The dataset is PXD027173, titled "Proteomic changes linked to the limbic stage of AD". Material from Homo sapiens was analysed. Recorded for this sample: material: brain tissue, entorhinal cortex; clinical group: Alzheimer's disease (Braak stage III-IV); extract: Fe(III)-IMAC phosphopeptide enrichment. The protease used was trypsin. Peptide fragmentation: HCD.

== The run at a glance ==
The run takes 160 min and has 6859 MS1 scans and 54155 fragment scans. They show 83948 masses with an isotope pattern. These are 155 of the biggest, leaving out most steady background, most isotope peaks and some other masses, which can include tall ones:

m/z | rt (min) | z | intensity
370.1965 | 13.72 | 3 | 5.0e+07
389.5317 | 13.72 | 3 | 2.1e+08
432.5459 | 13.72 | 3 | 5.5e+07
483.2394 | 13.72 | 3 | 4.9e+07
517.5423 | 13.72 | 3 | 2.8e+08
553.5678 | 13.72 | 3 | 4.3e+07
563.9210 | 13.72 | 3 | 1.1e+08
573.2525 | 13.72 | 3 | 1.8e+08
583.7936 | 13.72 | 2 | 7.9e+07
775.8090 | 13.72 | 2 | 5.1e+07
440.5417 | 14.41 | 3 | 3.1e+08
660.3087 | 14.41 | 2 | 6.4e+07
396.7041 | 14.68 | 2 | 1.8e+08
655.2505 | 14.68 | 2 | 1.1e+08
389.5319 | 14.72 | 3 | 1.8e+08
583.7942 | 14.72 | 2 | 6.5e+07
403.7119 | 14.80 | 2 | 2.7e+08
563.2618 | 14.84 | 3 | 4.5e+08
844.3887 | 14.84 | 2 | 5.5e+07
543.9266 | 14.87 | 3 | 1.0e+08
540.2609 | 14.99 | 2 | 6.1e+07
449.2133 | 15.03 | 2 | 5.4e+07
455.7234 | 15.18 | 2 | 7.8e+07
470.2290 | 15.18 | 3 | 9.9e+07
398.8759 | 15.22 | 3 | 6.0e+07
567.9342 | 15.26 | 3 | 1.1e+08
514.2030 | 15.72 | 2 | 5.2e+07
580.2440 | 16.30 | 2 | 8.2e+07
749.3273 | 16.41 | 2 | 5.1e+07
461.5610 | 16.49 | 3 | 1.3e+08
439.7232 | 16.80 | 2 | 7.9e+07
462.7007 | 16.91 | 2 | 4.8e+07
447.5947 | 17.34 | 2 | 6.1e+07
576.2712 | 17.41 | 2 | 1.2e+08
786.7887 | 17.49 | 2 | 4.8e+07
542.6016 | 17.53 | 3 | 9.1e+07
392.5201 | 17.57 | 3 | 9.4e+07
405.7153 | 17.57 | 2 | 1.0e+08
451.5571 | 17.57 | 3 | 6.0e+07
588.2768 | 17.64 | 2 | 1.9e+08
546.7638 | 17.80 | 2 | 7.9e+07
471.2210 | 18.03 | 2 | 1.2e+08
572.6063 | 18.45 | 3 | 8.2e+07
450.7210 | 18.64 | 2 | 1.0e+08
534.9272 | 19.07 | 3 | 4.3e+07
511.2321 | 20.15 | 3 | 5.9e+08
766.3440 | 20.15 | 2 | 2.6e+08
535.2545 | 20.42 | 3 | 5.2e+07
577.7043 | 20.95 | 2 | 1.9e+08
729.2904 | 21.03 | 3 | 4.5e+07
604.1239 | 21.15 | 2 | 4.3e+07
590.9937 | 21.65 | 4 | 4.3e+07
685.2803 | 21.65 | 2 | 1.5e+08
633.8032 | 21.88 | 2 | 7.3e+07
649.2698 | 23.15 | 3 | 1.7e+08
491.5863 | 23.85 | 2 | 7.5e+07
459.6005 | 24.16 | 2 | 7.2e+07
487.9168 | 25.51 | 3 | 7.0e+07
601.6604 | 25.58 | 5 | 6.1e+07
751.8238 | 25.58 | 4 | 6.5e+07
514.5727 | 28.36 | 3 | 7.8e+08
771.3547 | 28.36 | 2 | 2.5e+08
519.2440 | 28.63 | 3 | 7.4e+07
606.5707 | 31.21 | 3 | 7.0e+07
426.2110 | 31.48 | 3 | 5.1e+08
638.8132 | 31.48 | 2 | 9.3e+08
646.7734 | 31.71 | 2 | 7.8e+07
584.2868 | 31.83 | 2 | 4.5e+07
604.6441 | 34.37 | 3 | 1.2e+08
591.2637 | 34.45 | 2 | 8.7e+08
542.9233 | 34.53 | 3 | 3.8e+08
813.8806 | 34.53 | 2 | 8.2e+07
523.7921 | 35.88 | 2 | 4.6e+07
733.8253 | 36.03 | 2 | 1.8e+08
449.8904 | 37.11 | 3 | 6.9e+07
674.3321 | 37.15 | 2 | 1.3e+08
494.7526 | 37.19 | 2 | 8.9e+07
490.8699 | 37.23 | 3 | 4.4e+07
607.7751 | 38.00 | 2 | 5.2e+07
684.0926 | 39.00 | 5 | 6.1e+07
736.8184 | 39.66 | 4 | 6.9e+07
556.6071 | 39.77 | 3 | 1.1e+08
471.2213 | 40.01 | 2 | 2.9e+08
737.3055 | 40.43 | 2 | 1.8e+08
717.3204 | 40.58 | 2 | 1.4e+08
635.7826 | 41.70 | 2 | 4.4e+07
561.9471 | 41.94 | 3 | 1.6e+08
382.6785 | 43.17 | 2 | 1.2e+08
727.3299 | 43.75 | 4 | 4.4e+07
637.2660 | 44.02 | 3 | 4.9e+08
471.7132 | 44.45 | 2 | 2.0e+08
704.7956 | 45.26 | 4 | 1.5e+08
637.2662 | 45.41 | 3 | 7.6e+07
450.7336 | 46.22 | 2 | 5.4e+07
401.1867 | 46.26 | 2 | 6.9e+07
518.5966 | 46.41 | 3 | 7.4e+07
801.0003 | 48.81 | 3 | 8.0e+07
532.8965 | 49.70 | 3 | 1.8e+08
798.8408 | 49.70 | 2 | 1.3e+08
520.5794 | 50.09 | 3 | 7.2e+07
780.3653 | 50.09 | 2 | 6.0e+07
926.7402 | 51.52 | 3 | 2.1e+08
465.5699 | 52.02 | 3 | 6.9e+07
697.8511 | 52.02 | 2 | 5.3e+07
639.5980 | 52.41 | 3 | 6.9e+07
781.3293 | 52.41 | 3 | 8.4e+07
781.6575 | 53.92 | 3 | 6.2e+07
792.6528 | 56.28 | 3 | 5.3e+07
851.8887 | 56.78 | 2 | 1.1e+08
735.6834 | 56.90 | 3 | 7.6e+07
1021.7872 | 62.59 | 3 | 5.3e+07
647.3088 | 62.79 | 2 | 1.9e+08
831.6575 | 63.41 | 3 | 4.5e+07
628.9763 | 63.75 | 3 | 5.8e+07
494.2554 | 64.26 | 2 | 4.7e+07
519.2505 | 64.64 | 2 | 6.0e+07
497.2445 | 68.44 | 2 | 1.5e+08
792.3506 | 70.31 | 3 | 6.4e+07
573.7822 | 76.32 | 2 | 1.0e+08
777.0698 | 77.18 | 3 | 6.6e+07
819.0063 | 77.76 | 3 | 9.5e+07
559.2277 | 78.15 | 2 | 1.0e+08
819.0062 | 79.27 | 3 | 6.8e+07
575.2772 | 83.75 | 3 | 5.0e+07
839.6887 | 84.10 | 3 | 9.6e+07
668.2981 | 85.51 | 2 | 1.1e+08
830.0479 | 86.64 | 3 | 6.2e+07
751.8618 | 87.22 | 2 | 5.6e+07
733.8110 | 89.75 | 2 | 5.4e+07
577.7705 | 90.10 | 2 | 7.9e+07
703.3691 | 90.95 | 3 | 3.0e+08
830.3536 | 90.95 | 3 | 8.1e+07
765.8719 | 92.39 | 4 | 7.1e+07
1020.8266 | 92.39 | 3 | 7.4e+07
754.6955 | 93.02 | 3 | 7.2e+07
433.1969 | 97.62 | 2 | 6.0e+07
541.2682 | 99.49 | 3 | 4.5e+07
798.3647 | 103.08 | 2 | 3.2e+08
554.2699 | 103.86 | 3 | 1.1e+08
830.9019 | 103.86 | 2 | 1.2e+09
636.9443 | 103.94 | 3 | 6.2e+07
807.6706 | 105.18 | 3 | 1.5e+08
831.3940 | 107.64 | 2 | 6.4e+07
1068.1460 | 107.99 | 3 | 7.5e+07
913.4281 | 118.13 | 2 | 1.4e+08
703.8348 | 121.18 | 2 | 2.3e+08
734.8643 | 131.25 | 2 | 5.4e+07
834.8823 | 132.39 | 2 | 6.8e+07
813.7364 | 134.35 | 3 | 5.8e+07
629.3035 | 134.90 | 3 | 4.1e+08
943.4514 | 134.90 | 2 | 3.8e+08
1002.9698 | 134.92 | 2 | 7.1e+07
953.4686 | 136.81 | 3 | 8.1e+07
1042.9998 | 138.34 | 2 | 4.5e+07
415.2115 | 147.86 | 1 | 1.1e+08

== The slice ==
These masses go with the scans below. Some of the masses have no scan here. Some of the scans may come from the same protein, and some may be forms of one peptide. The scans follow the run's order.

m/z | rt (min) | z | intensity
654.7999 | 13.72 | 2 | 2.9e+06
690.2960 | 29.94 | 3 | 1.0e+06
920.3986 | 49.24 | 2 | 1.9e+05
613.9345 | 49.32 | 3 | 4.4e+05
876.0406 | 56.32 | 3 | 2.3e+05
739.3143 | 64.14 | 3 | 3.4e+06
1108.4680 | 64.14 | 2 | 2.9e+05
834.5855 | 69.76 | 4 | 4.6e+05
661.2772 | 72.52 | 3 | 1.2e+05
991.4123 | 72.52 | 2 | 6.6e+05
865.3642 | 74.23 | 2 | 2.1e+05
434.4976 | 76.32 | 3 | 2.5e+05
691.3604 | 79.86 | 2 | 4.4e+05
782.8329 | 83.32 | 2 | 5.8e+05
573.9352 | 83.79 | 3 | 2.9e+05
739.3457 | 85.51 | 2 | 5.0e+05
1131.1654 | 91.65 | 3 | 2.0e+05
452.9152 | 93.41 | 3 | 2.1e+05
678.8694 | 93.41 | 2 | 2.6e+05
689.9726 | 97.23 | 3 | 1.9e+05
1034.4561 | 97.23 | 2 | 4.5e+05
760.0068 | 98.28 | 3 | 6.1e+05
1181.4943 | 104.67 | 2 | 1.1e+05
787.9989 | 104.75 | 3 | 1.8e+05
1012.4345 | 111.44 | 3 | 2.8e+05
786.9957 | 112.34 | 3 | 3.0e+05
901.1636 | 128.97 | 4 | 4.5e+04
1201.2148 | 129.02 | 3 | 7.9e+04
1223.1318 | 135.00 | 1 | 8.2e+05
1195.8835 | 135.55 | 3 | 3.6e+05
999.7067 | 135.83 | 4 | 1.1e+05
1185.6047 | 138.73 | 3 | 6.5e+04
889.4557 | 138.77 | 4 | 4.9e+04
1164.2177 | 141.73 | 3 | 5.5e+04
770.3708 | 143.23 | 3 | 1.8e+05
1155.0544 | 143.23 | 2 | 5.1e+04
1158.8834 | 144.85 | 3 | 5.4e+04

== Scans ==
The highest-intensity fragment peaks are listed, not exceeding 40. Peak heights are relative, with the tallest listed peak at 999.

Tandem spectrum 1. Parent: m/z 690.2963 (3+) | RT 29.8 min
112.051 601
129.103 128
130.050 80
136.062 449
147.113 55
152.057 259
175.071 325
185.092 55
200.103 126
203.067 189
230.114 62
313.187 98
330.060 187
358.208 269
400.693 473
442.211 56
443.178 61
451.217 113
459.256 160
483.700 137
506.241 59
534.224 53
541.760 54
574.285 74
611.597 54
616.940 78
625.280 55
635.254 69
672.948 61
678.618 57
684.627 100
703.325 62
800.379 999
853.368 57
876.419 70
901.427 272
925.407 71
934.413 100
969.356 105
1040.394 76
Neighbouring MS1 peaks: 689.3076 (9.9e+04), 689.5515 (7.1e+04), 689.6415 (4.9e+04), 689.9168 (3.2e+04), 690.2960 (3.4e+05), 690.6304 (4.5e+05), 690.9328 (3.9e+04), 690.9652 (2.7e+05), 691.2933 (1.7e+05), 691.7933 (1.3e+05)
Peak annotations: 129.103 y1-H2O, 147.113 y1, 175.071 a2, 185.092 int SP, 200.103 int AQ, 203.067 b2, 230.114 int QT, 313.187 int PSK, 358.208 y3, 400.693 y7^2, 442.211 y8-H2O^2, 443.178 int TPED, 451.217 y8^2, 459.256 y4, 506.241 y9-H2O^2, 541.760 y10-H2O^2, 574.285 y5, 635.254 b12^2, 684.627 parent-NH3^3, 703.325 y6, 800.379 y7, 901.427 y8, 969.356 b9, 1040.394 b10
Top hit: DSPSKSS[Phospho]AEAQTPEDTPNK
Confidence: 35%
Not ruled out: DSPS[Phospho]KSSAEAQTPEDTPNK, 30%; DSPSKS[Phospho]SAEAQTPEDTPNK, 25%; DS[Phospho]PSKSSAEAQTPEDTPNK, 5%
Localization is not certain.
Protein: Trans-Golgi network integral membrane protein 2 (TGOLN2, O43493)

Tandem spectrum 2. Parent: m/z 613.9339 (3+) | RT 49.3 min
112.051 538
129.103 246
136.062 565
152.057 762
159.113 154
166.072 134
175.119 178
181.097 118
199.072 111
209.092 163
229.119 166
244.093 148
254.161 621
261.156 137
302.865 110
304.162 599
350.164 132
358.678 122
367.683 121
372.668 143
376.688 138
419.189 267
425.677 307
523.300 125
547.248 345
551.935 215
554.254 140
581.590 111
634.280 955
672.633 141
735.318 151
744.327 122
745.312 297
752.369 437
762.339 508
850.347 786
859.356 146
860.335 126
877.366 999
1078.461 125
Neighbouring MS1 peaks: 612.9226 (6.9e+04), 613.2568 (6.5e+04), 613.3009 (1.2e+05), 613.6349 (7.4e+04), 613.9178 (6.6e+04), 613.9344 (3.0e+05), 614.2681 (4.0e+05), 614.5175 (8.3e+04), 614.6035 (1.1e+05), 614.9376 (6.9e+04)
Peak annotations: 175.119 y1, 229.119 int DL, 244.093 int DQ, 254.161 b2, 304.162 y2, 372.668 y6-H2O^2, 376.688 b7-H3PO4^2, 419.189 y3, 425.677 b7^2, 523.300 b5-H3PO4, 547.248 y4, 634.280 y5, 735.318 b6, 744.327 y6-H2O, 745.312 y6-NH3, 752.369 b7-H3PO4, 762.339 y6, 850.347 b7, 859.356 y7-H2O, 860.335 y7-NH3, 877.366 y7, 1078.461 b9
Top hit: RPSS[Phospho]LNDLDQSQDER
Confidence: 50%
Not ruled out: RPS[Phospho]SLNDLDQSQDER, 50%
Localization is not certain.
Protein: Janus kinase and microtubule-interacting protein 3 (JAKMIP3, Q5VZ66)

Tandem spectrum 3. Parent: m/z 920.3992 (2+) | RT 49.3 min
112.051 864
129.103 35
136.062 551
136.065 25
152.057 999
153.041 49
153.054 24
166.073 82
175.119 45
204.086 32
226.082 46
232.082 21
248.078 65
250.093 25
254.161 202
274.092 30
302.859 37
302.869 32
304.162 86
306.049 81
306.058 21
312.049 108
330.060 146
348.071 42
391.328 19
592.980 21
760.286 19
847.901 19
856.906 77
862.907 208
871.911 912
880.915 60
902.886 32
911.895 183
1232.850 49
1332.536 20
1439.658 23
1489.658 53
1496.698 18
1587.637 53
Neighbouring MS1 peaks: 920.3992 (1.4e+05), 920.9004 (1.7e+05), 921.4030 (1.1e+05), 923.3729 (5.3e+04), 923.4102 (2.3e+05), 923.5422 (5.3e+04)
Peak annotations: 175.119 y1, 254.161 b2, 304.162 y2, 911.895 parent-NH3^2
Top hit: RPSSLNDLDQS[Phospho]QDER
Confidence: 30%
Not ruled out: RPSS[Phospho]LNDLDQSQDER, 15%; RPS[Phospho]SLNDLDQSQDER, 15%
Localization is not certain.
Protein: Janus kinase and microtubule-interacting protein 3 (JAKMIP3, Q5VZ66), if the peptide is right

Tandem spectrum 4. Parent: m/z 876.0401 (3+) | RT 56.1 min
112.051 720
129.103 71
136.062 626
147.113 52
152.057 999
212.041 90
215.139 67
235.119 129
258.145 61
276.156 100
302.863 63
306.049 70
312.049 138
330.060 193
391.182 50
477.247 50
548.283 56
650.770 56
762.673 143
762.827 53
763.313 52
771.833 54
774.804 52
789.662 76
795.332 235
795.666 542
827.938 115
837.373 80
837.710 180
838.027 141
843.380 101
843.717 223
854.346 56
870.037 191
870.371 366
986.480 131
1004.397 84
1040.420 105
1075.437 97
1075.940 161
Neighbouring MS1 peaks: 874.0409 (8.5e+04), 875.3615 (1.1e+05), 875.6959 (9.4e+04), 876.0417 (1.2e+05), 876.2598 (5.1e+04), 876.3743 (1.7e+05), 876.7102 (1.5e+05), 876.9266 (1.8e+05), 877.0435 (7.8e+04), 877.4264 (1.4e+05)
Peak annotations: 129.103 y1-H2O, 147.113 y1, 215.139 a2, 258.145 y2-H2O, 276.156 y2, 391.182 y3, 477.247 b4, 548.283 b5, 771.833 b17-H3PO4^2, 795.332 y23^3, 795.666 y23^3+i, 843.380 parent-H3PO4^3, 843.717 parent-H3PO4^3+i, 854.346 y15^2, 870.037 parent-H2O^3, 870.371 parent-NH3^3, 986.480 y8, 1004.397 y19^2, 1075.437 y21^2, 1075.940 y21^2+i
Top hit: ELPHAAGAGDASDHSGS[Phospho]PEQQLDEK
Confidence: 50%
Not ruled out: ELPHAAGAGDASDHS[Phospho]GSPEQQLDEK, 30%; ELPHAAGAGDAS[Phospho]DHSGSPEQQLDEK, 5%
Localization is not certain.
Protein: Janus kinase and microtubule-interacting protein 3 (JAKMIP3, Q5VZ66)

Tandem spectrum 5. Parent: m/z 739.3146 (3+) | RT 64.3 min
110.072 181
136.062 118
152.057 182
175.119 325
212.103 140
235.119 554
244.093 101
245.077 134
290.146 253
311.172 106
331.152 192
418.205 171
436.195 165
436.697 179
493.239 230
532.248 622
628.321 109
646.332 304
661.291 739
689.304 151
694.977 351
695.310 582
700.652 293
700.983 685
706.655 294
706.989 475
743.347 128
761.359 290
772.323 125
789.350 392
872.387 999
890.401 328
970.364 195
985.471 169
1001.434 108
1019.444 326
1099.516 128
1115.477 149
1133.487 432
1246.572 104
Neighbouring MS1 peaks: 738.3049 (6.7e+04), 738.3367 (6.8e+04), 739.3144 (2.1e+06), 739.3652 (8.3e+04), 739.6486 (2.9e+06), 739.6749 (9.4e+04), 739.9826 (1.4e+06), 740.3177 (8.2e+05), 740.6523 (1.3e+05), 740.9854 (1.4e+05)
Peak annotations: 110.072 imm(H), 175.119 y1, 212.103 int PN, 235.119 b2, 244.093 int EN, 245.077 int DE, 290.146 y2, 331.152 y5^2, 418.205 y3, 436.195 b4, 436.697 b8-H2O^2, 493.239 y8-H3PO4^2, 532.248 y4, 628.321 b6-H2O, 646.332 b6, 661.291 y5, 706.655 parent-H3PO4^3, 706.989 parent-H3PO4^3+i, 743.347 b7-H2O, 761.359 b7, 772.323 y6-NH3, 789.350 y6, 872.387 b8-H2O, 890.401 b8, 970.364 y7, 985.471 y8-H3PO4, 1001.434 b9-H2O, 1019.444 b9, 1099.516 y9-H3PO4, 1115.477 b10-H2O, 1133.487 b10, 1246.572 b11
Top hit: HPNSPLDEENLT[Phospho]QENQDR
Confidence: 99%
Protein: Alpha-1-antichymotrypsin (SERPINA3, P01011)

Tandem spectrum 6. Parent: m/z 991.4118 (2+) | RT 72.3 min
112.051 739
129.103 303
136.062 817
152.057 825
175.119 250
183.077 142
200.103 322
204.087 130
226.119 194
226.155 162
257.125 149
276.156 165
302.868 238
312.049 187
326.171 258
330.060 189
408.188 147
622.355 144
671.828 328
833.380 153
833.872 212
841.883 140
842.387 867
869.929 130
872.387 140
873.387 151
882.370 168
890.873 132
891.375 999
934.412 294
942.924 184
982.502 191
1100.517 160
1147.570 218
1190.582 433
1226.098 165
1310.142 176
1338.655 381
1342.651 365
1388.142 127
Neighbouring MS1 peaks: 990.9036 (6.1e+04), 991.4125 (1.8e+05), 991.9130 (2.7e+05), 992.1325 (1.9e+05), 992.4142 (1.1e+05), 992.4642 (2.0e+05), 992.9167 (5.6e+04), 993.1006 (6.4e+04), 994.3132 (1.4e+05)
Peak annotations: 175.119 y1, 841.883 y14-H3PO4^2, 872.387 y7-H3PO4, 873.387 y7-H3PO4+i, 882.370 y14-NH3^2, 890.873 y14^2
Top hit: NSPLDEENLT[Phospho]QENQDR
Confidence: 60%
Protein: Alpha-1-antichymotrypsin (SERPINA3, P01011), if the peptide is right

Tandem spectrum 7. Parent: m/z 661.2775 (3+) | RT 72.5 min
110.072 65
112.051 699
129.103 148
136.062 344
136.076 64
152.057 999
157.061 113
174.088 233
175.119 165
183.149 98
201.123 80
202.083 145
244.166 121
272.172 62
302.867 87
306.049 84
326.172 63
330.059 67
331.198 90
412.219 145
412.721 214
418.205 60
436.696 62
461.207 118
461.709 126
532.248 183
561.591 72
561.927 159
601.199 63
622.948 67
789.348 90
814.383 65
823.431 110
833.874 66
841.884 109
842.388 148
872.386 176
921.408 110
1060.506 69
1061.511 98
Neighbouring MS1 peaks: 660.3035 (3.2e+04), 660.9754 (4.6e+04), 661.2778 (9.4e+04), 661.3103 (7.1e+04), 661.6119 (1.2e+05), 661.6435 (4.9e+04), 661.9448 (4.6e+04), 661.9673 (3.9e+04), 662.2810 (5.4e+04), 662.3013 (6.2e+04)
Relative to scan 5, this peptide measures about 234.11 Da lighter. Recurring here: scan 5's y1, y3, y4 and y6. Moved by the same mass: scan 5's b4 to 202.083 (b2 here), b6 to 412.219 (b4 here).
Peak annotations: 174.088 a2, 175.119 y1, 202.083 b2, 326.172 int PLD, 412.219 b4, 418.205 y3, 436.696 y7-H3PO4^2, 532.248 y4, 789.348 y6, 841.884 y14-H3PO4^2, 842.388 y14-H3PO4^2+i, 872.386 y7-H3PO4
Top hit: NSPLDEENLT[Phospho]QENQDR
Confidence: 90%
Protein: Alpha-1-antichymotrypsin (SERPINA3, P01011)

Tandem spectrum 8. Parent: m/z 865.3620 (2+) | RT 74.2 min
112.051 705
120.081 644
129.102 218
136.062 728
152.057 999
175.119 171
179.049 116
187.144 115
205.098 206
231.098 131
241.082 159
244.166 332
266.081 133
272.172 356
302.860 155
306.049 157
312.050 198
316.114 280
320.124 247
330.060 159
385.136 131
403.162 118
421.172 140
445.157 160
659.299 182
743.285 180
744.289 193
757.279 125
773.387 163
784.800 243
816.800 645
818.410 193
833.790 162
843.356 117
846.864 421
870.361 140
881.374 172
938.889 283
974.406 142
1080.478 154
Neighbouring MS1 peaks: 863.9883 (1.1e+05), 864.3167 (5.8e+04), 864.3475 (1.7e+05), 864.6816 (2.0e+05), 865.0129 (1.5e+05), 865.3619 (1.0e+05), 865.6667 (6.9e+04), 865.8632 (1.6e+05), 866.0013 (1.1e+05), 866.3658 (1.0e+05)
Peak annotations: 129.102 y1-H2O, 231.098 a2, 241.082 b2-H2O, 244.166 y2, 316.114 b3, 445.157 b4, 659.299 y7-H3PO4, 743.285 b7-H2O, 757.279 y7, 870.361 y8
Top hit: [Acetyl]-SEGESQTVLSSGS[Phospho]DPK
Confidence: 35%
Not ruled out: [Acetyl]-SEGESQTVLS[Phospho]SGSDPK, 30%; [Acetyl]-SEGESQTVLSS[Phospho]GSDPK, 25%
Localization is not certain.
Protein: Nuclear receptor-binding protein (NRBP1, Q9UHY1)

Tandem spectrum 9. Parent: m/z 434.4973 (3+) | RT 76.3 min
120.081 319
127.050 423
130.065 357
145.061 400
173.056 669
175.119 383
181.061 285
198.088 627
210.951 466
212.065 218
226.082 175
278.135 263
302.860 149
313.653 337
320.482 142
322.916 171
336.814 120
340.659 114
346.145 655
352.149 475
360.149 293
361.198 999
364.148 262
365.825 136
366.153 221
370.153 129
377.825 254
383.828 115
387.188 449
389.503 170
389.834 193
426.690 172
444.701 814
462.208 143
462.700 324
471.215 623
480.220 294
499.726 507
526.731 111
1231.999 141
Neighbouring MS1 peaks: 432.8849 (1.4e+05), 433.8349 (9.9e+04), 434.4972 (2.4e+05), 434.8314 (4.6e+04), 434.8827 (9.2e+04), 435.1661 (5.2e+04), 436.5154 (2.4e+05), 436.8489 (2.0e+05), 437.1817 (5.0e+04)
Peak annotations: no assignments
Top hit: no reliable match

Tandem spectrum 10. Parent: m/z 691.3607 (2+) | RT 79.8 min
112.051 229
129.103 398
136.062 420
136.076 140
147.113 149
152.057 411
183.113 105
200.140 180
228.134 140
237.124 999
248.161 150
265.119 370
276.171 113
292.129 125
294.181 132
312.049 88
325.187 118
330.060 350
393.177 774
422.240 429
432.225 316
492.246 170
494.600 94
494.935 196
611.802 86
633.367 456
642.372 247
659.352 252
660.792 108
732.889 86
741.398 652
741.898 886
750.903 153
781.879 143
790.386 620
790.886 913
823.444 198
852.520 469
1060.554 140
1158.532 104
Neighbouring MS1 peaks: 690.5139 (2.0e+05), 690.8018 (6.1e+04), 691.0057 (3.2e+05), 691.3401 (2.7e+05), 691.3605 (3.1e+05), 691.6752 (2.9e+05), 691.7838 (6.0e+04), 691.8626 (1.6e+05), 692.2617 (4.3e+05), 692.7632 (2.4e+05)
Peak annotations: 129.103 y1-H2O, 147.113 y1, 248.161 y2, 276.171 b2, 432.225 b4-H3PO4, 642.372 parent-H3PO4^2, 852.520 y8
Top hit: KFSS[Phospho]PPPLSITK
Confidence: 70%
Not ruled out: KFS[Phospho]SPPPLSITK, 15%
Localization is not certain.
Protein: Ras-specific guanine nucleotide-releasing factor 1 (RASGRF1, Q13972)

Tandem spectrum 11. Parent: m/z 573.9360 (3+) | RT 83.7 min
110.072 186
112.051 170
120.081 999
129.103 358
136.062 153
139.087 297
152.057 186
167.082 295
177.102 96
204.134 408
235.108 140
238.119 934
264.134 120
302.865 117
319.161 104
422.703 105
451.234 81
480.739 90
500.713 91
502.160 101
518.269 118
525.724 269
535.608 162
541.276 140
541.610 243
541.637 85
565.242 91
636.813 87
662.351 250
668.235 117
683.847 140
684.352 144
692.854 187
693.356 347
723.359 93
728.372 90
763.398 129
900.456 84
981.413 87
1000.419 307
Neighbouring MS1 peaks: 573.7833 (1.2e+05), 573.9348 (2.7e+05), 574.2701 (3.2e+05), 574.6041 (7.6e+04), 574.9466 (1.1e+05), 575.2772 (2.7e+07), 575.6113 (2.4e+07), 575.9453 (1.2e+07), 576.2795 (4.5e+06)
Peak annotations: 110.072 imm(H), 120.081 imm(F), 129.103 y1-H2O, 167.082 b2-H3PO4, 204.134 y2, 235.108 int SF, 238.119 b3-H3PO4, 319.161 y3, 480.739 b9-H3PO4^2, 518.269 y14^3, 541.276 parent-H3PO4^3, 541.610 parent-H3PO4^3+i, 662.351 y6, 683.847 y12-H2O^2, 684.352 y12-H2O^2+i, 692.854 y12^2, 728.372 y13^2, 763.398 y7, 900.456 y8
Top hit: S[Phospho]PAISFHHTPFVDGK
Confidence: 99%
Protein: Janus kinase and microtubule-interacting protein 3 (JAKMIP3, Q5VZ66)

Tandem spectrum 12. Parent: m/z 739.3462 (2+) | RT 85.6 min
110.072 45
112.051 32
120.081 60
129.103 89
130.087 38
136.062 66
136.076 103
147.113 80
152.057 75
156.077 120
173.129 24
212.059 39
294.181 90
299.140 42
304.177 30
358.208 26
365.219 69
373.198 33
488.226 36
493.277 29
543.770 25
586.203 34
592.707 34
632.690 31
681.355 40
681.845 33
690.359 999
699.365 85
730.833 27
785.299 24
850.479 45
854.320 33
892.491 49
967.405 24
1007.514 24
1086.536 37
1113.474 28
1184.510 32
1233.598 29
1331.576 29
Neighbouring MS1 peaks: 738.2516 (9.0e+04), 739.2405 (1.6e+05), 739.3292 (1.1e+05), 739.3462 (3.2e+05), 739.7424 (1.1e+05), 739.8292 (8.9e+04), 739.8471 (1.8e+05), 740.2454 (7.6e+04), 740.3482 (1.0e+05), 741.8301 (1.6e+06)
Peak annotations: 120.081 imm(F), 129.103 y1-H2O, 130.087 y1-NH3, 147.113 y1, 294.181 y2, 304.177 b2, 365.219 y3, 373.198 b3-H3PO4, 488.226 b4-H3PO4, 493.277 y4, 543.770 b11-H3PO4^2, 586.203 b4, 690.359 parent-H3PO4^2, 730.833 parent-NH3^2, 785.299 b7, 854.320 b8-H2O, 892.491 y9, 967.405 b9-H2O, 1007.514 y10, 1086.536 b11-H3PO4, 1113.474 b10, 1184.510 b11, 1233.598 b12-H3PO4, 1331.576 b12
Top hit: RFS[Phospho]DGAASIQAFK
Confidence: 99%
Protein: Serine/threonine-protein kinase SIK3 (SIK3, Q9Y2K2)

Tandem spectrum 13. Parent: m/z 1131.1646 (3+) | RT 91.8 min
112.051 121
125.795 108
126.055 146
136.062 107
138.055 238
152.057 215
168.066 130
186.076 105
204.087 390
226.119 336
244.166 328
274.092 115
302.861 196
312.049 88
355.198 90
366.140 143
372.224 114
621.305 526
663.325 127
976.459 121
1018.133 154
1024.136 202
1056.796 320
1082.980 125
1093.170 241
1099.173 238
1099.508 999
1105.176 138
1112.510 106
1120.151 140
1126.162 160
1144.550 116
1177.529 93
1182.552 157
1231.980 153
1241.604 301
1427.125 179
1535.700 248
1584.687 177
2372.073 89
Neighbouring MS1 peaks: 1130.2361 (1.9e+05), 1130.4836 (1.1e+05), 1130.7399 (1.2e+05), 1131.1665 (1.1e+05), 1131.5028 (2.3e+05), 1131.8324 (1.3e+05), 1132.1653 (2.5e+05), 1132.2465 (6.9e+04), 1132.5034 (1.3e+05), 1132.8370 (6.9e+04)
Peak annotations: no assignments
Top hit: unassigned

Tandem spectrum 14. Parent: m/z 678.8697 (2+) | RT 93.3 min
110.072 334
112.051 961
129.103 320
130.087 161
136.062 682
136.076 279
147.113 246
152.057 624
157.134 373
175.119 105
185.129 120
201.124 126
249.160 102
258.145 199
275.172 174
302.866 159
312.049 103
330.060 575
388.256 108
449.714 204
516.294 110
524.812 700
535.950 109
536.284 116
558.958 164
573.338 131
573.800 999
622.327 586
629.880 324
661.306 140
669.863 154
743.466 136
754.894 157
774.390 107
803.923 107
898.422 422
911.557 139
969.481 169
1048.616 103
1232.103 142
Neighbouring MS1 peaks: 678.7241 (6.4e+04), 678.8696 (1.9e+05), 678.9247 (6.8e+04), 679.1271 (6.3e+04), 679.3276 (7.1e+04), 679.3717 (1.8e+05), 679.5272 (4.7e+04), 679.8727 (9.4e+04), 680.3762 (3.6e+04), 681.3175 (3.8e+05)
Peak annotations: 110.072 imm(H), 129.103 y1-H2O, 130.087 y1-NH3, 147.113 y1, 258.145 y2-NH3, 275.172 y2, 388.256 y3, 516.294 b5-H3PO4, 524.812 y9-H3PO4^2, 573.338 y10-H3PO4^2, 573.800 y9^2, 622.327 y10^2, 629.880 parent-H3PO4^2, 669.863 parent-H2O^2, 743.466 y6, 911.557 y8-H3PO4, 969.481 b8, 1048.616 y9-H3PO4
Top hit: LPHS[Phospho]VLLEIQK
Confidence: 99%
Protein: Phosphoserine aminotransferase (PSAT1, Q9Y617)

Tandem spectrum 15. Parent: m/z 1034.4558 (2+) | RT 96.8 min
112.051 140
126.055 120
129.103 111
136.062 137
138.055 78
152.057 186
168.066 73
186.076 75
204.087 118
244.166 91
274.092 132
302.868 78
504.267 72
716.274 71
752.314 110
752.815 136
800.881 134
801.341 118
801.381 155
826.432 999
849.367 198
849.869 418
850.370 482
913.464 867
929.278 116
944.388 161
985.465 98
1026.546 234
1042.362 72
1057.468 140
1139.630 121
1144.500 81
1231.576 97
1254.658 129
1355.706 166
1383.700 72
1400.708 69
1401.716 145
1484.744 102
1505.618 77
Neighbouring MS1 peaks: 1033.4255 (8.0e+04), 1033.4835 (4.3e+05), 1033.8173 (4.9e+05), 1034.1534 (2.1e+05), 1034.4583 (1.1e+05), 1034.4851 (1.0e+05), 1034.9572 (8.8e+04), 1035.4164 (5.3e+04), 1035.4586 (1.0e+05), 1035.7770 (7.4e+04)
Peak annotations: 129.103 y1-H2O, 504.267 y4, 716.274 b7-H3PO4, 826.432 y7, 913.464 y8, 929.278 b8, 944.388 b9-H3PO4, 985.465 parent-H3PO4^2, 1026.546 y9, 1042.362 b9, 1057.468 b10-H3PO4, 1139.630 y10, 1144.500 b11-H3PO4, 1254.658 y11, 1355.706 y12, 1484.744 y13
Top hit: T[Phospho]ESGEETDLISPPQEEVK
Confidence: 65%
Not ruled out: TES[Phospho]GEETDLISPPQEEVK, 25%
Localization is not certain.
Protein: Trans-Golgi network integral membrane protein 2 (TGOLN2, O43493)

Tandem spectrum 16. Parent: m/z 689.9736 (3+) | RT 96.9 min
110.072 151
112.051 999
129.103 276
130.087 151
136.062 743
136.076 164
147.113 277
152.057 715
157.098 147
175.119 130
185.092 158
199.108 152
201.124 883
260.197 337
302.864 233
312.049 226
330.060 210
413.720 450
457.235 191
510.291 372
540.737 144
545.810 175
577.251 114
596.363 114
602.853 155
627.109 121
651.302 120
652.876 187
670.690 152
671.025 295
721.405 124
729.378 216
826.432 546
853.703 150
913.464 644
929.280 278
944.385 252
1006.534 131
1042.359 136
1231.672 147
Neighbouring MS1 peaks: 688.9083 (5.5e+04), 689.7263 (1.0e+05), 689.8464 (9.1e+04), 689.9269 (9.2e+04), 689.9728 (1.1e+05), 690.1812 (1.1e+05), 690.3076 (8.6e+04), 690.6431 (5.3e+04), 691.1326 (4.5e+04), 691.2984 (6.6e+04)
Peak annotations: 129.103 y1-H2O, 130.087 y1-NH3, 147.113 y1, 413.720 y7^2, 457.235 y8^2, 729.378 y6, 826.432 y7, 913.464 y8, 929.280 b8, 944.385 b9-H3PO4, 1042.359 b9
Top hit: T[Phospho]ESGEETDLISPPQEEVK
Confidence: 50%
Not ruled out: TES[Phospho]GEETDLISPPQEEVK, 25%; TESGEET[Phospho]DLISPPQEEVK, 10%
Localization is not certain.
Protein: Trans-Golgi network integral membrane protein 2 (TGOLN2, O43493)

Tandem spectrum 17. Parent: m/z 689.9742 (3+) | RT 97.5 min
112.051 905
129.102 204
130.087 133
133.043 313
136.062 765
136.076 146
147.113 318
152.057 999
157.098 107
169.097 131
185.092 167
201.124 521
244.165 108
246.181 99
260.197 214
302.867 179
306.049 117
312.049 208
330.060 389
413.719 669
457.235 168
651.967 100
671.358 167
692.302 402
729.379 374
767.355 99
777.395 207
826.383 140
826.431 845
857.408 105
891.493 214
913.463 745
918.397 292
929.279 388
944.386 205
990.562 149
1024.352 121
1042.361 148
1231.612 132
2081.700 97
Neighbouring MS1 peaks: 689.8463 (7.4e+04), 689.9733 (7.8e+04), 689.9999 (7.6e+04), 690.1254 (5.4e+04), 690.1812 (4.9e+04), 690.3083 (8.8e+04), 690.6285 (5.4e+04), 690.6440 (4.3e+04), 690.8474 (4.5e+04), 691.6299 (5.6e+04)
Peak annotations: 129.102 y1-H2O, 130.087 y1-NH3, 147.113 y1, 246.181 y2, 413.719 y7^2, 457.235 y8^2, 729.379 y6, 826.431 y7, 913.463 y8, 929.279 b8, 944.386 b9-H3PO4, 1024.352 b9-H2O, 1042.361 b9
Top hit: T[Phospho]ESGEETDLISPPQEEVK
Confidence: 50%
Not ruled out: TES[Phospho]GEETDLISPPQEEVK, 25%; TESGEET[Phospho]DLISPPQEEVK, 10%
Localization is not certain.
Protein: Trans-Golgi network integral membrane protein 2 (TGOLN2, O43493)

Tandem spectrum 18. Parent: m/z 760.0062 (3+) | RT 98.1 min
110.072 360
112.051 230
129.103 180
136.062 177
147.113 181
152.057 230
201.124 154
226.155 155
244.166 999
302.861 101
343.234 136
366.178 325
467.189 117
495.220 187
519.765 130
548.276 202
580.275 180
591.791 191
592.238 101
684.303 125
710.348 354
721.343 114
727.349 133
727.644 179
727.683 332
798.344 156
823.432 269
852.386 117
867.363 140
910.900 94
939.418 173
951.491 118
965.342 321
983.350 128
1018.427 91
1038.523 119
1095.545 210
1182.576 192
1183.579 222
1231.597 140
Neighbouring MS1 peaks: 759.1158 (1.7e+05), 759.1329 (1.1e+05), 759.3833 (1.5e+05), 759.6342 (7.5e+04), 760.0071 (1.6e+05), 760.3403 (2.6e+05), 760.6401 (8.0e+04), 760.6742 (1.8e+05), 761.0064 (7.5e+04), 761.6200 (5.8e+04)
Peak annotations: 110.072 imm(H), 129.103 y1-H2O, 147.113 y1, 201.124 a2, 226.155 y2-H2O, 244.166 y2, 343.234 y3, 366.178 b3, 467.189 int DDHV, 495.220 b4, 519.765 y9^2, 548.276 y10^2, 591.791 y11^2, 592.238 b10^2, 710.348 y6, 727.349 parent-H3PO4^3, 727.683 parent-H3PO4^3+i, 798.344 b7-H3PO4, 823.432 y7, 951.491 y8, 965.342 b8-H2O, 983.350 b8, 1038.523 y9, 1095.545 y10, 1182.576 y11, 1183.579 y11+i
Top hit: DLHESS[Phospho]FSLSGSQIDDHVPK
Confidence: 50%
Not ruled out: DLHES[Phospho]SFSLSGSQIDDHVPK, 45%; DLHESSFS[Phospho]LSGSQIDDHVPK, 5%
Localization is not certain.
Protein: Dihydropyrimidinase-related protein 5 (DPYSL5, Q9BPU6)

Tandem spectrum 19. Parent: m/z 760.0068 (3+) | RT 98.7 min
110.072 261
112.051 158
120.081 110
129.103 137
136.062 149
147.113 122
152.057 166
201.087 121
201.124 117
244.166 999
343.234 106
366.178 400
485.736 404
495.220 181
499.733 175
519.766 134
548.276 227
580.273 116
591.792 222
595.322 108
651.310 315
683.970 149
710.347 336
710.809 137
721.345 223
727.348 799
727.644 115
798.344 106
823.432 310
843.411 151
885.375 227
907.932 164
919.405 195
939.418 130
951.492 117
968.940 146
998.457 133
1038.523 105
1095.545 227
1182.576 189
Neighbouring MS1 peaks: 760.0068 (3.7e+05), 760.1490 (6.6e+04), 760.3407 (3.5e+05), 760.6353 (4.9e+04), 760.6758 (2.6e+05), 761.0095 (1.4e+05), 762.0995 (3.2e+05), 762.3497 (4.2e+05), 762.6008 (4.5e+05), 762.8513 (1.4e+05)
Peak annotations: 110.072 imm(H), 120.081 imm(F), 129.103 y1-H2O, 147.113 y1, 201.124 a2, 244.166 y2, 343.234 y3, 366.178 b3, 495.220 b4, 499.733 b9-H3PO4^2, 519.766 y9^2, 548.276 y10^2, 591.792 y11^2, 595.322 y5, 683.970 y18^3, 710.347 y6, 727.348 parent-H3PO4^3, 798.344 b7-H3PO4, 823.432 y7, 843.411 y16-H3PO4^2, 885.375 b8-H3PO4, 907.932 y17-H3PO4^2, 919.405 b17-H3PO4^2, 951.492 y8, 968.940 b18-H3PO4^2, 998.457 b9-H3PO4, 1038.523 y9, 1095.545 y10, 1182.576 y11
Top hit: DLHESS[Phospho]FSLSGSQIDDHVPK
Confidence: 35%
Not ruled out: DLHES[Phospho]SFSLSGSQIDDHVPK, 35%; DLHESSFS[Phospho]LSGSQIDDHVPK, 30%
Localization is not certain.
Protein: Dihydropyrimidinase-related protein 5 (DPYSL5, Q9BPU6)

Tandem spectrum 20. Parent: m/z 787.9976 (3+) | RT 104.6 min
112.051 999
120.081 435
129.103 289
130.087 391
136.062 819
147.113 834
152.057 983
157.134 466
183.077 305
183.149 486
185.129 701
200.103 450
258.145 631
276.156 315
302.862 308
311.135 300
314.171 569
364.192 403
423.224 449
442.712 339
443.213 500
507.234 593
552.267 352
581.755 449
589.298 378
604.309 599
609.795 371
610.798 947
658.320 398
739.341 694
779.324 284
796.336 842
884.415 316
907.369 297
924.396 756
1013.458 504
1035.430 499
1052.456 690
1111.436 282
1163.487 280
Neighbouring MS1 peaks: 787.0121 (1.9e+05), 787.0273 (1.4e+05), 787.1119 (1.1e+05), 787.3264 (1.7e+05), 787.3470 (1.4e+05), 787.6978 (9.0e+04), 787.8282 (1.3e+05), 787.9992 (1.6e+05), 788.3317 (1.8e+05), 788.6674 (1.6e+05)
Peak annotations: 120.081 imm(F), 129.103 y1-H2O, 130.087 y1-NH3, 147.113 y1, 183.149 a2, 200.103 int AQ, 258.145 y2-H2O, 276.156 y2, 423.224 y3, 552.267 y4, 581.755 y9-H2O^2, 589.298 b6, 658.320 b7-H3PO4, 796.336 y6, 884.415 b9-H3PO4, 907.369 y7-NH3, 924.396 y7, 1013.458 b10-H3PO4, 1035.430 y8-NH3, 1052.456 y8, 1111.436 b10, 1163.487 y9-NH3
Top hit: PLSSGFS[Phospho]PEEAQQQDEEFEK
Confidence: 95%
Protein: 182 kDa tankyrase-1-binding protein (TNKS1BP1, Q9C0C2)

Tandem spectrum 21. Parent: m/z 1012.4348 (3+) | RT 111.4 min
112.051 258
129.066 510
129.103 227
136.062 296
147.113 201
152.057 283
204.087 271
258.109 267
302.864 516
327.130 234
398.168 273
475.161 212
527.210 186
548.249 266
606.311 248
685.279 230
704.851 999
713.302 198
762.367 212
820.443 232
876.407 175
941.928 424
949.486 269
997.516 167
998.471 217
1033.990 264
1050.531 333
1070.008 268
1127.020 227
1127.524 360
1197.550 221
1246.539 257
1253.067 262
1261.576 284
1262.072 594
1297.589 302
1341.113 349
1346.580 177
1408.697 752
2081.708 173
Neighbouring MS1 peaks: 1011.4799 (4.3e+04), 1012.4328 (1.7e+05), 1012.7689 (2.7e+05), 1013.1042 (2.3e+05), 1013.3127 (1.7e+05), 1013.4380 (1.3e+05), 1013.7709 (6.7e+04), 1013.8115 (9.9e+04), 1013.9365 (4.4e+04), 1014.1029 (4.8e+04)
Peak annotations: 129.066 b2, 129.103 y1-H2O, 147.113 y1, 258.109 b3, 327.130 b4-H2O, 398.168 b5-H2O, 475.161 int MNND, 527.210 b6-H2O, 606.311 y5, 685.279 b8-H3PO4, 704.851 y12^2, 762.367 y13^2, 820.443 y7, 876.407 y15^2, 941.928 y16^2, 949.486 y8, 998.471 y17^2, 1033.990 y18^2, 1050.531 y9, 1127.020 y20^2, 1127.524 y20^2+i, 1261.576 y23-H3PO4^2, 1262.072 y23-H3PO4^2+i, 1408.697 y12
Top hit: GAESAES[Phospho]ADAAIMNNDPNFTETIDESKK
Confidence: 80%
Not ruled out: GAES[Phospho]AESADAAIMNNDPNFTETIDESKK, 15%
Localization is not certain.
Protein: Contactin-associated protein-like 2 (CNTNAP2, Q9UHC6)

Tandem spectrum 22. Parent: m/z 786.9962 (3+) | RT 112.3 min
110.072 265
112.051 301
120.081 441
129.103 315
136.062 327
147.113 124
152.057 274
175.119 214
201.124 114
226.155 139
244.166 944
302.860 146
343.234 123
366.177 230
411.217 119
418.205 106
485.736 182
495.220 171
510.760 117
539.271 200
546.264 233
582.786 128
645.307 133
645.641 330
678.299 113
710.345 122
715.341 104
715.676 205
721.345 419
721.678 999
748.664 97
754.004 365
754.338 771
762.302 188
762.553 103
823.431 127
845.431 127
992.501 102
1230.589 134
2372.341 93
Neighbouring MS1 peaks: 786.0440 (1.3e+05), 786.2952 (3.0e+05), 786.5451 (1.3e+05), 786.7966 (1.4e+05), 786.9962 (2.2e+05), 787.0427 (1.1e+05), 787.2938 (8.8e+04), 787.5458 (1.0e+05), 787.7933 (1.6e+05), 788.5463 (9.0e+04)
Peak annotations: 110.072 imm(H), 120.081 imm(F), 129.103 y1-H2O, 147.113 y1, 201.124 a2, 226.155 y2-H2O, 244.166 y2, 343.234 y3, 366.177 b3, 495.220 b4, 510.760 y9-H3PO4^2, 539.271 y10-H3PO4^2, 582.786 y11-H3PO4^2, 710.345 y6, 754.004 parent-H3PO4^3, 754.338 parent-H3PO4^3+i, 823.431 y7
Top hit: DLHESSFS[Phospho]LSGS[Phospho]QIDDHVPK via the M+1 peak
Confidence: 40%
Not ruled out: DLHES[Phospho]SFSLSGS[Phospho]QIDDHVPK via the M+1 peak, 30%; DLHESS[Phospho]FSLSGS[Phospho]QIDDHVPK via the M+1 peak, 20%
Localization is not certain.
Protein: Dihydropyrimidinase-related protein 5 (DPYSL5, Q9BPU6)

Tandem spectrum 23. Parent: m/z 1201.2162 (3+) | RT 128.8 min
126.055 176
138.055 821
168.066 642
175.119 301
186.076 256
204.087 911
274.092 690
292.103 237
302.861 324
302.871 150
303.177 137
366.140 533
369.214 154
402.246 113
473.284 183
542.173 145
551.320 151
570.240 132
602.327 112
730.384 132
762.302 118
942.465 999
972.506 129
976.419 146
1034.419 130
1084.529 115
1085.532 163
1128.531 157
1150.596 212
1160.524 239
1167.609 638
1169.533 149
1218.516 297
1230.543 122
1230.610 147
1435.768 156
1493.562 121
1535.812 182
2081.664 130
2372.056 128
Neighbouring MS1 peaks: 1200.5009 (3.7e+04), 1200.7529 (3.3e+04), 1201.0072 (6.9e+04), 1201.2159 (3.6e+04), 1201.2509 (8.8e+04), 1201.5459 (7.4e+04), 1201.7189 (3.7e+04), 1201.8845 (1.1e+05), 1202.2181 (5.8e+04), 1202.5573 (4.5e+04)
Peak annotations: 175.119 y1, 303.177 y2, 369.214 int TPAV, 402.246 y3, 473.284 y4, 551.320 b6, 570.240 int PVDEE, 602.327 y5, 730.384 y6, 942.465 y8, 1128.531 y10, 1167.609 b12, 1535.812 b16
Top hit: GPSPLVTM[Oxidation]TPAVPAVTPVDEESS[Phospho]DGEPDQEAVQR
Confidence: 50%
Not ruled out: GPSPLVTM[Oxidation]TPAVPAVTPVDEES[Phospho]SDGEPDQEAVQR, 35%
Localization is not certain.
Protein: a variant or close relative of Serine/threonine-protein kinase SIK3 (SIK3, Q9Y2K2)

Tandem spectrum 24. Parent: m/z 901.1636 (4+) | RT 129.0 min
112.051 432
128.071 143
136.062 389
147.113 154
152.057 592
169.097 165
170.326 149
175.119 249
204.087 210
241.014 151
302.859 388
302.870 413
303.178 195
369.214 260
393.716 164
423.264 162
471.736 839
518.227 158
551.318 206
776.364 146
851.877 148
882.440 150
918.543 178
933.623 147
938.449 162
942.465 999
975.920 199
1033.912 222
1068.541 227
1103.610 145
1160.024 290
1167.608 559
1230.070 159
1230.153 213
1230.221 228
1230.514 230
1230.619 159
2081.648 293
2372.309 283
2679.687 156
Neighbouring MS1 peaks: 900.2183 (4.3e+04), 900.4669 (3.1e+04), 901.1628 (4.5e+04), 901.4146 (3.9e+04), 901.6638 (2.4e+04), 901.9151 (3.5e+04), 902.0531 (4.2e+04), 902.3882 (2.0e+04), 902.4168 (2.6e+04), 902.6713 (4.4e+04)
Peak annotations: 175.119 y1, 303.178 y2, 369.214 int TPAV, 471.736 y8^2, 551.318 b6, 882.440 b9-H2O, 942.465 y8, 1033.912 y18^2, 1068.541 b11, 1103.610 b12-CH4SO, 1167.608 b12
Top hit: GPSPLVTM[Oxidation]TPAVPAVTPVDEESS[Phospho]DGEPDQEAVQR
Confidence: 30%
Not ruled out: GPSPLVTM[Oxidation]TPAVPAVTPVDEES[Phospho]SDGEPDQEAVQR, 25%; GPSPLVTM[Oxidation]TPAVPAVT[Phospho]PVDEESSDGEPDQEAVQR, 5%
Localization is not certain.
Protein: a variant or close relative of Serine/threonine-protein kinase SIK3 (SIK3, Q9Y2K2), if the peptide is right

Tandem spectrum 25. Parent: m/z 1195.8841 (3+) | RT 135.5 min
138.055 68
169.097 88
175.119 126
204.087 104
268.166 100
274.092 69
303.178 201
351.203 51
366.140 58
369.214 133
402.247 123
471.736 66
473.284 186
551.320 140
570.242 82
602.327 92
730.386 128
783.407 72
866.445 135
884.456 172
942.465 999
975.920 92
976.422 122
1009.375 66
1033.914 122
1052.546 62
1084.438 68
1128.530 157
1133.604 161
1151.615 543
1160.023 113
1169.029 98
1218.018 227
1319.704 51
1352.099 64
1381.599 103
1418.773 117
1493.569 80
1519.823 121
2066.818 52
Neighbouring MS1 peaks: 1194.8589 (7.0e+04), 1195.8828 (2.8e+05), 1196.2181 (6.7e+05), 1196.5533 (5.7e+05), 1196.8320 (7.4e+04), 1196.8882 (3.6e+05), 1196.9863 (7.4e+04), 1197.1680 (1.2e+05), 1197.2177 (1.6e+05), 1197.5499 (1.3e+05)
Peak annotations: 169.097 int PA, 175.119 y1, 268.166 int PAV, 303.178 y2, 369.214 int TPAV, 402.247 y3, 471.736 y8^2, 473.284 y4, 551.320 b6, 570.242 int PVDEE, 602.327 y5, 730.386 y6, 783.407 b8, 866.445 b9-H2O, 884.456 b9, 942.465 y8, 1033.914 y18^2, 1052.546 b11, 1084.438 y19^2, 1128.530 y10, 1133.604 b12-H2O, 1151.615 b12, 1169.029 y22-H3PO4^2, 1218.018 y22^2, 1319.704 b14, 1418.773 b15, 1519.823 b16, 2066.818 y18
Top hit: GPSPLVTMTPAVPAVTPVDEESS[Phospho]DGEPDQEAVQR
Confidence: 45%
Not ruled out: GPSPLVTMTPAVPAVTPVDEES[Phospho]SDGEPDQEAVQR, 40%
Localization is not certain.
Protein: a variant or close relative of Serine/threonine-protein kinase SIK3 (SIK3, Q9Y2K2)

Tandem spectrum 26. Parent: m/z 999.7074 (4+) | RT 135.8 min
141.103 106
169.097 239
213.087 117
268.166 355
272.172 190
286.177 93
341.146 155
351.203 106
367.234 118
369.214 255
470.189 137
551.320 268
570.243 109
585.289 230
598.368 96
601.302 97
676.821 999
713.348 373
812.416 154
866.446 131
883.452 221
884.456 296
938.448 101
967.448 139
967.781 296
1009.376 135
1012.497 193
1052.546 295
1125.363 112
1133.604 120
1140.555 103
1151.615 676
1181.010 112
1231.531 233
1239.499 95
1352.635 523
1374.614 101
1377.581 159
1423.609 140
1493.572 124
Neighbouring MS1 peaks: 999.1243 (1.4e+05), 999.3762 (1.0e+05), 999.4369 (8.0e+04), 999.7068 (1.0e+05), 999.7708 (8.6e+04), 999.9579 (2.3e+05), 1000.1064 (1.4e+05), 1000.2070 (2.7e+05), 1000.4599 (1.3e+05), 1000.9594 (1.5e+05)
Peak annotations: 141.103 int PA-CO, 169.097 int PA, 213.087 int PD, 268.166 int PAV, 341.146 int PDQ, 367.234 int VPAV, 369.214 int TPAV, 470.189 int EPDQ, 551.320 b6, 570.243 int PVDEE, 585.289 y5, 676.821 y12^2, 713.348 y6, 812.416 y7, 866.446 b9-H2O, 883.452 y8, 884.456 b9, 1012.497 y9, 1052.546 b11, 1133.604 b12-H2O, 1140.555 y10, 1151.615 b12, 1352.635 y12
Top hit: GPSPLVTMTPAVPAVT[Phospho]PVDEESSDGEPDQEAVQSSTYK
Confidence: 55%
Not ruled out: GPSPLVTMTPAVPAVTPVDEES[Phospho]SDGEPDQEAVQSSTYK, 15%; GPSPLVTMTPAVPAVTPVDEESS[Phospho]DGEPDQEAVQSSTYK, 15%
Localization is not certain.
Protein: Serine/threonine-protein kinase SIK3 (SIK3, Q9Y2K2)

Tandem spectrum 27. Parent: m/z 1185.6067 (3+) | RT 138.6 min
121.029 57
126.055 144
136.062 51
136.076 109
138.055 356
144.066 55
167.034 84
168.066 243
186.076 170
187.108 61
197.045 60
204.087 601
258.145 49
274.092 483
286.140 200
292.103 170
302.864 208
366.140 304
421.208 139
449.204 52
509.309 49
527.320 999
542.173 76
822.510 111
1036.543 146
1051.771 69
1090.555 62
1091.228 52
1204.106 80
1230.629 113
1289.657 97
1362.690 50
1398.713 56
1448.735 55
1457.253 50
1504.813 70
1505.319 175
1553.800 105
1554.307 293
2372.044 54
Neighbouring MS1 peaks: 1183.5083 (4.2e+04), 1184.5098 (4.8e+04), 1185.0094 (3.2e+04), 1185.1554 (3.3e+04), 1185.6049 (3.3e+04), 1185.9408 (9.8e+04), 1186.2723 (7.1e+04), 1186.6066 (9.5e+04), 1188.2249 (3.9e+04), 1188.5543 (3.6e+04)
Peak annotations: 136.076 imm(Y), 258.145 a3, 286.140 b3, 421.208 a4, 449.204 b4, 509.309 y5-H2O, 527.320 y5, 822.510 y8, 1090.555 y10, 1204.106 y21^2, 1362.690 y24^2, 1448.735 y26^2, 1504.813 y28-H3PO4^2, 1505.319 y28-H3PO4^2+i, 1553.800 y28^2, 1554.307 y28^2+i
Top hit: N[Deamidated]GIYPLTAFGLPRPQQPQQEEVT[Phospho]SPVVPPSVK
Confidence: 90%
Protein: Nuclear receptor-binding protein (NRBP1, Q9UHY1)

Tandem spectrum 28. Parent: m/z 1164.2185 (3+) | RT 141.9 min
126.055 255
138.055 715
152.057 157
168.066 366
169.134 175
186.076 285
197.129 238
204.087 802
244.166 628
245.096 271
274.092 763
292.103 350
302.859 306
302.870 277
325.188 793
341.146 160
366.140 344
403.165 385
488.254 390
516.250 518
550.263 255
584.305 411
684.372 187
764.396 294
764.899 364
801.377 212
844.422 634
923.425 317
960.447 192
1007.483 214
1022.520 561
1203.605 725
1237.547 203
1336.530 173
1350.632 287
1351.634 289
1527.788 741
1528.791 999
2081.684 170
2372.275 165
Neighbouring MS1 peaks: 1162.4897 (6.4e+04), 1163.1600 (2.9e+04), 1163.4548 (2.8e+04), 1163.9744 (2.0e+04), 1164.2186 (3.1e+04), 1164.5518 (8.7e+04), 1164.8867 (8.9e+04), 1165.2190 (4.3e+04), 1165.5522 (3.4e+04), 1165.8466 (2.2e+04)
Peak annotations: 244.166 y2, 325.188 a3, 341.146 int PQD, 403.165 int PM[Oxidation]TG, 488.254 int QPVY, 516.250 int PM[Oxidation]TGI, 550.263 b5-H3PO4, 584.305 y5, 684.372 int PVQPVY, 764.396 y13^2, 764.899 y13^2+i, 844.422 y7, 923.425 b8-H3PO4, 1007.483 y8, 1203.605 y10, 1237.547 b11-H3PO4, 1350.632 b12-H3PO4, 1351.634 b12-H3PO4+i, 1527.788 y13, 1528.791 y13+i
Top hit: [Gln->pyro-Glu]-QQLQS[Phospho]PFEGQEIPM[Oxidation]TGIPVQPVYPYPQDPK
Confidence: 90%
Protein: Protein shisa-4 (SHISA4, Q96DD7)

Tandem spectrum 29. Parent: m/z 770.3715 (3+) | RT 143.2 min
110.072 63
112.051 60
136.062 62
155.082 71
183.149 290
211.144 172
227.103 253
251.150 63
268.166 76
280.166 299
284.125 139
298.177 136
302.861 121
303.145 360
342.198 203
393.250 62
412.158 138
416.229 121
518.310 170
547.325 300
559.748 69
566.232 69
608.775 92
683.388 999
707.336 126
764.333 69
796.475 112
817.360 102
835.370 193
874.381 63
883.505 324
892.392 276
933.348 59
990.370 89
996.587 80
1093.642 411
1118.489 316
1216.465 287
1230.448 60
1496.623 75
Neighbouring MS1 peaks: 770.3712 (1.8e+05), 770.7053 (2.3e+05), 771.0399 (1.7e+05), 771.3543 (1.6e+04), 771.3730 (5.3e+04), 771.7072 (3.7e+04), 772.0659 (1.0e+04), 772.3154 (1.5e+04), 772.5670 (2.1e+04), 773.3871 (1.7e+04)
Peak annotations: 110.072 imm(H), 155.082 int PG, 183.149 int PL-CO, 211.144 int PL, 227.103 int PE, 251.150 int LH, 268.166 int LPG, 280.166 int PLS-H2O, 284.125 int GPE, 298.177 int PLS, 303.145 y2, 342.198 y6^2, 412.158 b7-H3PO4, 416.229 y3, 518.310 int PGILH, 547.325 y10^2, 566.232 b9-H3PO4, 683.388 y6, 764.333 b11-H3PO4, 796.475 y7, 835.370 b12-H3PO4, 883.505 y8, 892.392 b13-H3PO4, 933.348 b12, 990.370 b13, 996.587 y9, 1093.642 y10, 1118.489 b15-H3PO4, 1216.465 b15
Top hit: GGGGGGS[Phospho]PGPTAGPEPLSLPGILHF
Confidence: 98%
Protein: Striatin-4 (STRN4, Q9NRL3)

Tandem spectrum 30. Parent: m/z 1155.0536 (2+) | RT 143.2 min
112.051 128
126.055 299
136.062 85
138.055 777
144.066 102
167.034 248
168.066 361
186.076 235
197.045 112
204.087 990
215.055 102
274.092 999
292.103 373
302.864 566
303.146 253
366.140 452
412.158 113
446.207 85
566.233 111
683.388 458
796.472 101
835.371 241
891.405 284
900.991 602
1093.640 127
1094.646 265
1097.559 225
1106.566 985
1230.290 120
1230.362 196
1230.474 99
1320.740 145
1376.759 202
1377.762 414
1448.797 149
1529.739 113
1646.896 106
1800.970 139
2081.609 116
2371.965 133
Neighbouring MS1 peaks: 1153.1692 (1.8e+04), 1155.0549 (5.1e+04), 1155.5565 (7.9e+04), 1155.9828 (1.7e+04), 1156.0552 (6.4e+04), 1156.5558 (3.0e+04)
Same neutral mass as scan 29, in a different charge state and at about the same time. Recurring here: scan 29's y2, y6, y7 and y10.
Peak annotations: 303.146 y2, 412.158 b7-H3PO4, 566.233 b9-H3PO4, 683.388 y6, 796.472 y7, 835.371 b12-H3PO4, 1093.640 y10, 1376.759 y13
Top hit: GGGGGGS[Phospho]PGPTAGPEPLSLPGILHF
Confidence: 85%
Protein: Striatin-4 (STRN4, Q9NRL3)

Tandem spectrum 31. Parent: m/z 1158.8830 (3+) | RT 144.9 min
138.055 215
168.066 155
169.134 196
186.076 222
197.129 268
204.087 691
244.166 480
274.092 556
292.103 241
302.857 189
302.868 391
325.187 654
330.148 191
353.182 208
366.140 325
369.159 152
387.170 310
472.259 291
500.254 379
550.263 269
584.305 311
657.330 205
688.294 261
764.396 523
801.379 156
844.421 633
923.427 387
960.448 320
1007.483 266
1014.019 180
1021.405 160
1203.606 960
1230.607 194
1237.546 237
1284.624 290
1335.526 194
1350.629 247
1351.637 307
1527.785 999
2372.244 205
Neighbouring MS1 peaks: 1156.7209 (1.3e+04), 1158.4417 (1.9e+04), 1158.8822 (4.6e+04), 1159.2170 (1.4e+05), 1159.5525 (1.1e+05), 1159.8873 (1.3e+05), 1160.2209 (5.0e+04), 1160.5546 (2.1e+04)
Against scan 28, the neutral mass is about 16.01 Da lighter. Shared peaks include scan 28's y2, y5, y7, y8, y10, y13 and y13^2.
Peak annotations: 169.134 int PV-CO, 197.129 int PV, 244.166 y2, 325.187 a3, 330.148 int PMT, 353.182 b3, 387.170 int PMTG, 500.254 int PMTGI, 550.263 b5-H3PO4, 584.305 y5, 657.330 y11-H2O^2, 688.294 int PFEGQE, 764.396 y13^2, 844.421 y7, 923.427 b8-H3PO4, 1007.483 y8, 1014.019 y18^2, 1021.405 b8, 1203.606 y10, 1237.546 b11-H3PO4, 1335.526 b11, 1350.629 b12-H3PO4, 1351.637 b12-H3PO4+i, 1527.785 y13
Top hit: [Gln->pyro-Glu]-QQLQS[Phospho]PFEGQEIPMTGIPVQPVYPYPQDPK
Confidence: 90%
Protein: Protein shisa-4 (SHISA4, Q96DD7)

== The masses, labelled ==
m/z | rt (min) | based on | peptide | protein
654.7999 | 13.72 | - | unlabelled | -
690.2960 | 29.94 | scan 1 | DSPSKSS[Phospho]AEAQTPEDTPNK (site uncertain) | TGOLN2
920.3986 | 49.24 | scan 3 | RPSSLNDLDQS[Phospho]QDER (only a guess) | JAKMIP3, if the peptide is right
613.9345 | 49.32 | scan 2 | RPSS[Phospho]LNDLDQSQDER (site uncertain) | JAKMIP3
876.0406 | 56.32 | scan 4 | ELPHAAGAGDASDHSGS[Phospho]PEQQLDEK (site uncertain) | JAKMIP3
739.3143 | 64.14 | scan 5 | HPNSPLDEENLT[Phospho]QENQDR | SERPINA3
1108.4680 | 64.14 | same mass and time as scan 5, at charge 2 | HPNSPLDEENLT[Phospho]QENQDR | SERPINA3
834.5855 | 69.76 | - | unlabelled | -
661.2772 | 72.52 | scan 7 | NSPLDEENLT[Phospho]QENQDR | SERPINA3
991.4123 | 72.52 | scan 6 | NSPLDEENLT[Phospho]QENQDR (uncertain) | SERPINA3, if the peptide is right
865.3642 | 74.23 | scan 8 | [Acetyl]-SEGESQTVLSSGS[Phospho]DPK (site uncertain) | NRBP1
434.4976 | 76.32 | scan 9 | unlabelled | -
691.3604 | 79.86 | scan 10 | KFSS[Phospho]PPPLSITK (site uncertain) | RASGRF1
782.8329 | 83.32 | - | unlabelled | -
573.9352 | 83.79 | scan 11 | S[Phospho]PAISFHHTPFVDGK | JAKMIP3
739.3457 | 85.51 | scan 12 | RFS[Phospho]DGAASIQAFK | SIK3
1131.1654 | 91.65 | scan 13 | unlabelled | -
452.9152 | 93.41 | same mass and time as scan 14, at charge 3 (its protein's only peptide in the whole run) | LPHS[Phospho]VLLEIQK | PSAT1 (rests on one peptide)
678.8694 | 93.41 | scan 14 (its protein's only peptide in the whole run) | LPHS[Phospho]VLLEIQK | PSAT1 (rests on one peptide)
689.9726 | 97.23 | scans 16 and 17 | T[Phospho]ESGEETDLISPPQEEVK (site uncertain) | TGOLN2
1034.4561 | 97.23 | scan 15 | T[Phospho]ESGEETDLISPPQEEVK (site uncertain) | TGOLN2
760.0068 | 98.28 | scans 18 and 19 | DLHESS[Phospho]FSLSGSQIDDHVPK (site uncertain) | DPYSL5
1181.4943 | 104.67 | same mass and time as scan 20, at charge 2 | PLSSGFS[Phospho]PEEAQQQDEEFEK | TNKS1BP1
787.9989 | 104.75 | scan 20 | PLSSGFS[Phospho]PEEAQQQDEEFEK | TNKS1BP1
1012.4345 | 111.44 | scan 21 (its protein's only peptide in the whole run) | GAESAES[Phospho]ADAAIMNNDPNFTETIDESKK (site uncertain) | CNTNAP2 (rests on one peptide)
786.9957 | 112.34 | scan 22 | DLHESSFS[Phospho]LSGS[Phospho]QIDDHVPK via the M+1 peak (site uncertain) | DPYSL5
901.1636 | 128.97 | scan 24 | GPSPLVTM[Oxidation]TPAVPAVTPVDEESS[Phospho]DGEPDQEAVQR (only a guess) | a variant or close relative of SIK3, if the peptide is right
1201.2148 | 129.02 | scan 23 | GPSPLVTM[Oxidation]TPAVPAVTPVDEESS[Phospho]DGEPDQEAVQR (site uncertain) | a variant or close relative of SIK3
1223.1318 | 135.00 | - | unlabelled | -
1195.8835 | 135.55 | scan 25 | GPSPLVTMTPAVPAVTPVDEESS[Phospho]DGEPDQEAVQR (site uncertain) | a variant or close relative of SIK3
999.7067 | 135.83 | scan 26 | GPSPLVTMTPAVPAVT[Phospho]PVDEESSDGEPDQEAVQSSTYK (site uncertain) | SIK3
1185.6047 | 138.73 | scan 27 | N[Deamidated]GIYPLTAFGLPRPQQPQQEEVT[Phospho]SPVVPPSVK | NRBP1
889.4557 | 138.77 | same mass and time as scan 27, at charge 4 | N[Deamidated]GIYPLTAFGLPRPQQPQQEEVT[Phospho]SPVVPPSVK | NRBP1
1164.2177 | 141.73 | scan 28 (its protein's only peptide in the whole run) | [Gln->pyro-Glu]-QQLQS[Phospho]PFEGQEIPM[Oxidation]TGIPVQPVYPYPQDPK | SHISA4 (rests on one peptide)
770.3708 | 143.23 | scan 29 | GGGGGGS[Phospho]PGPTAGPEPLSLPGILHF | STRN4
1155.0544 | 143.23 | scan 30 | GGGGGGS[Phospho]PGPTAGPEPLSLPGILHF | STRN4
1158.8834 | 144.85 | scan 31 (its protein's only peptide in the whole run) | [Gln->pyro-Glu]-QQLQS[Phospho]PFEGQEIPMTGIPVQPVYPYPQDPK | SHISA4 (rests on one peptide)

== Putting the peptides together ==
- Scans 1, 15, 16 and 17: 2 peptides of Trans-Golgi network integral membrane protein 2 (TGOLN2, O43493). These scans cover residues 65-83 and 296-313 of its 437 residues.
- Scans 2, 4 and 11: 3 peptides of Janus kinase and microtubule-interacting protein 3 (JAKMIP3, Q5VZ66). These scans cover residues 266-290, 381-395 and 622-636 of its 844 residues. Scan 3 may belong here too.
- Scans 5 and 7: 2 peptides of Alpha-1-antichymotrypsin (SERPINA3, P01011). These scans cover residues 24-41 of its 423 residues. Scan 6 may belong here too.
- Scans 8 and 27: 2 peptides of Nuclear receptor-binding protein (NRBP1, Q9UHY1). These scans cover residues 2-17 and 399-430 of its 535 residues.
- Scans 12, 23, 25 and 26: 3 peptides of Serine/threonine-protein kinase SIK3 (SIK3, Q9Y2K2) or of its close relatives. Scan 24 may belong here too.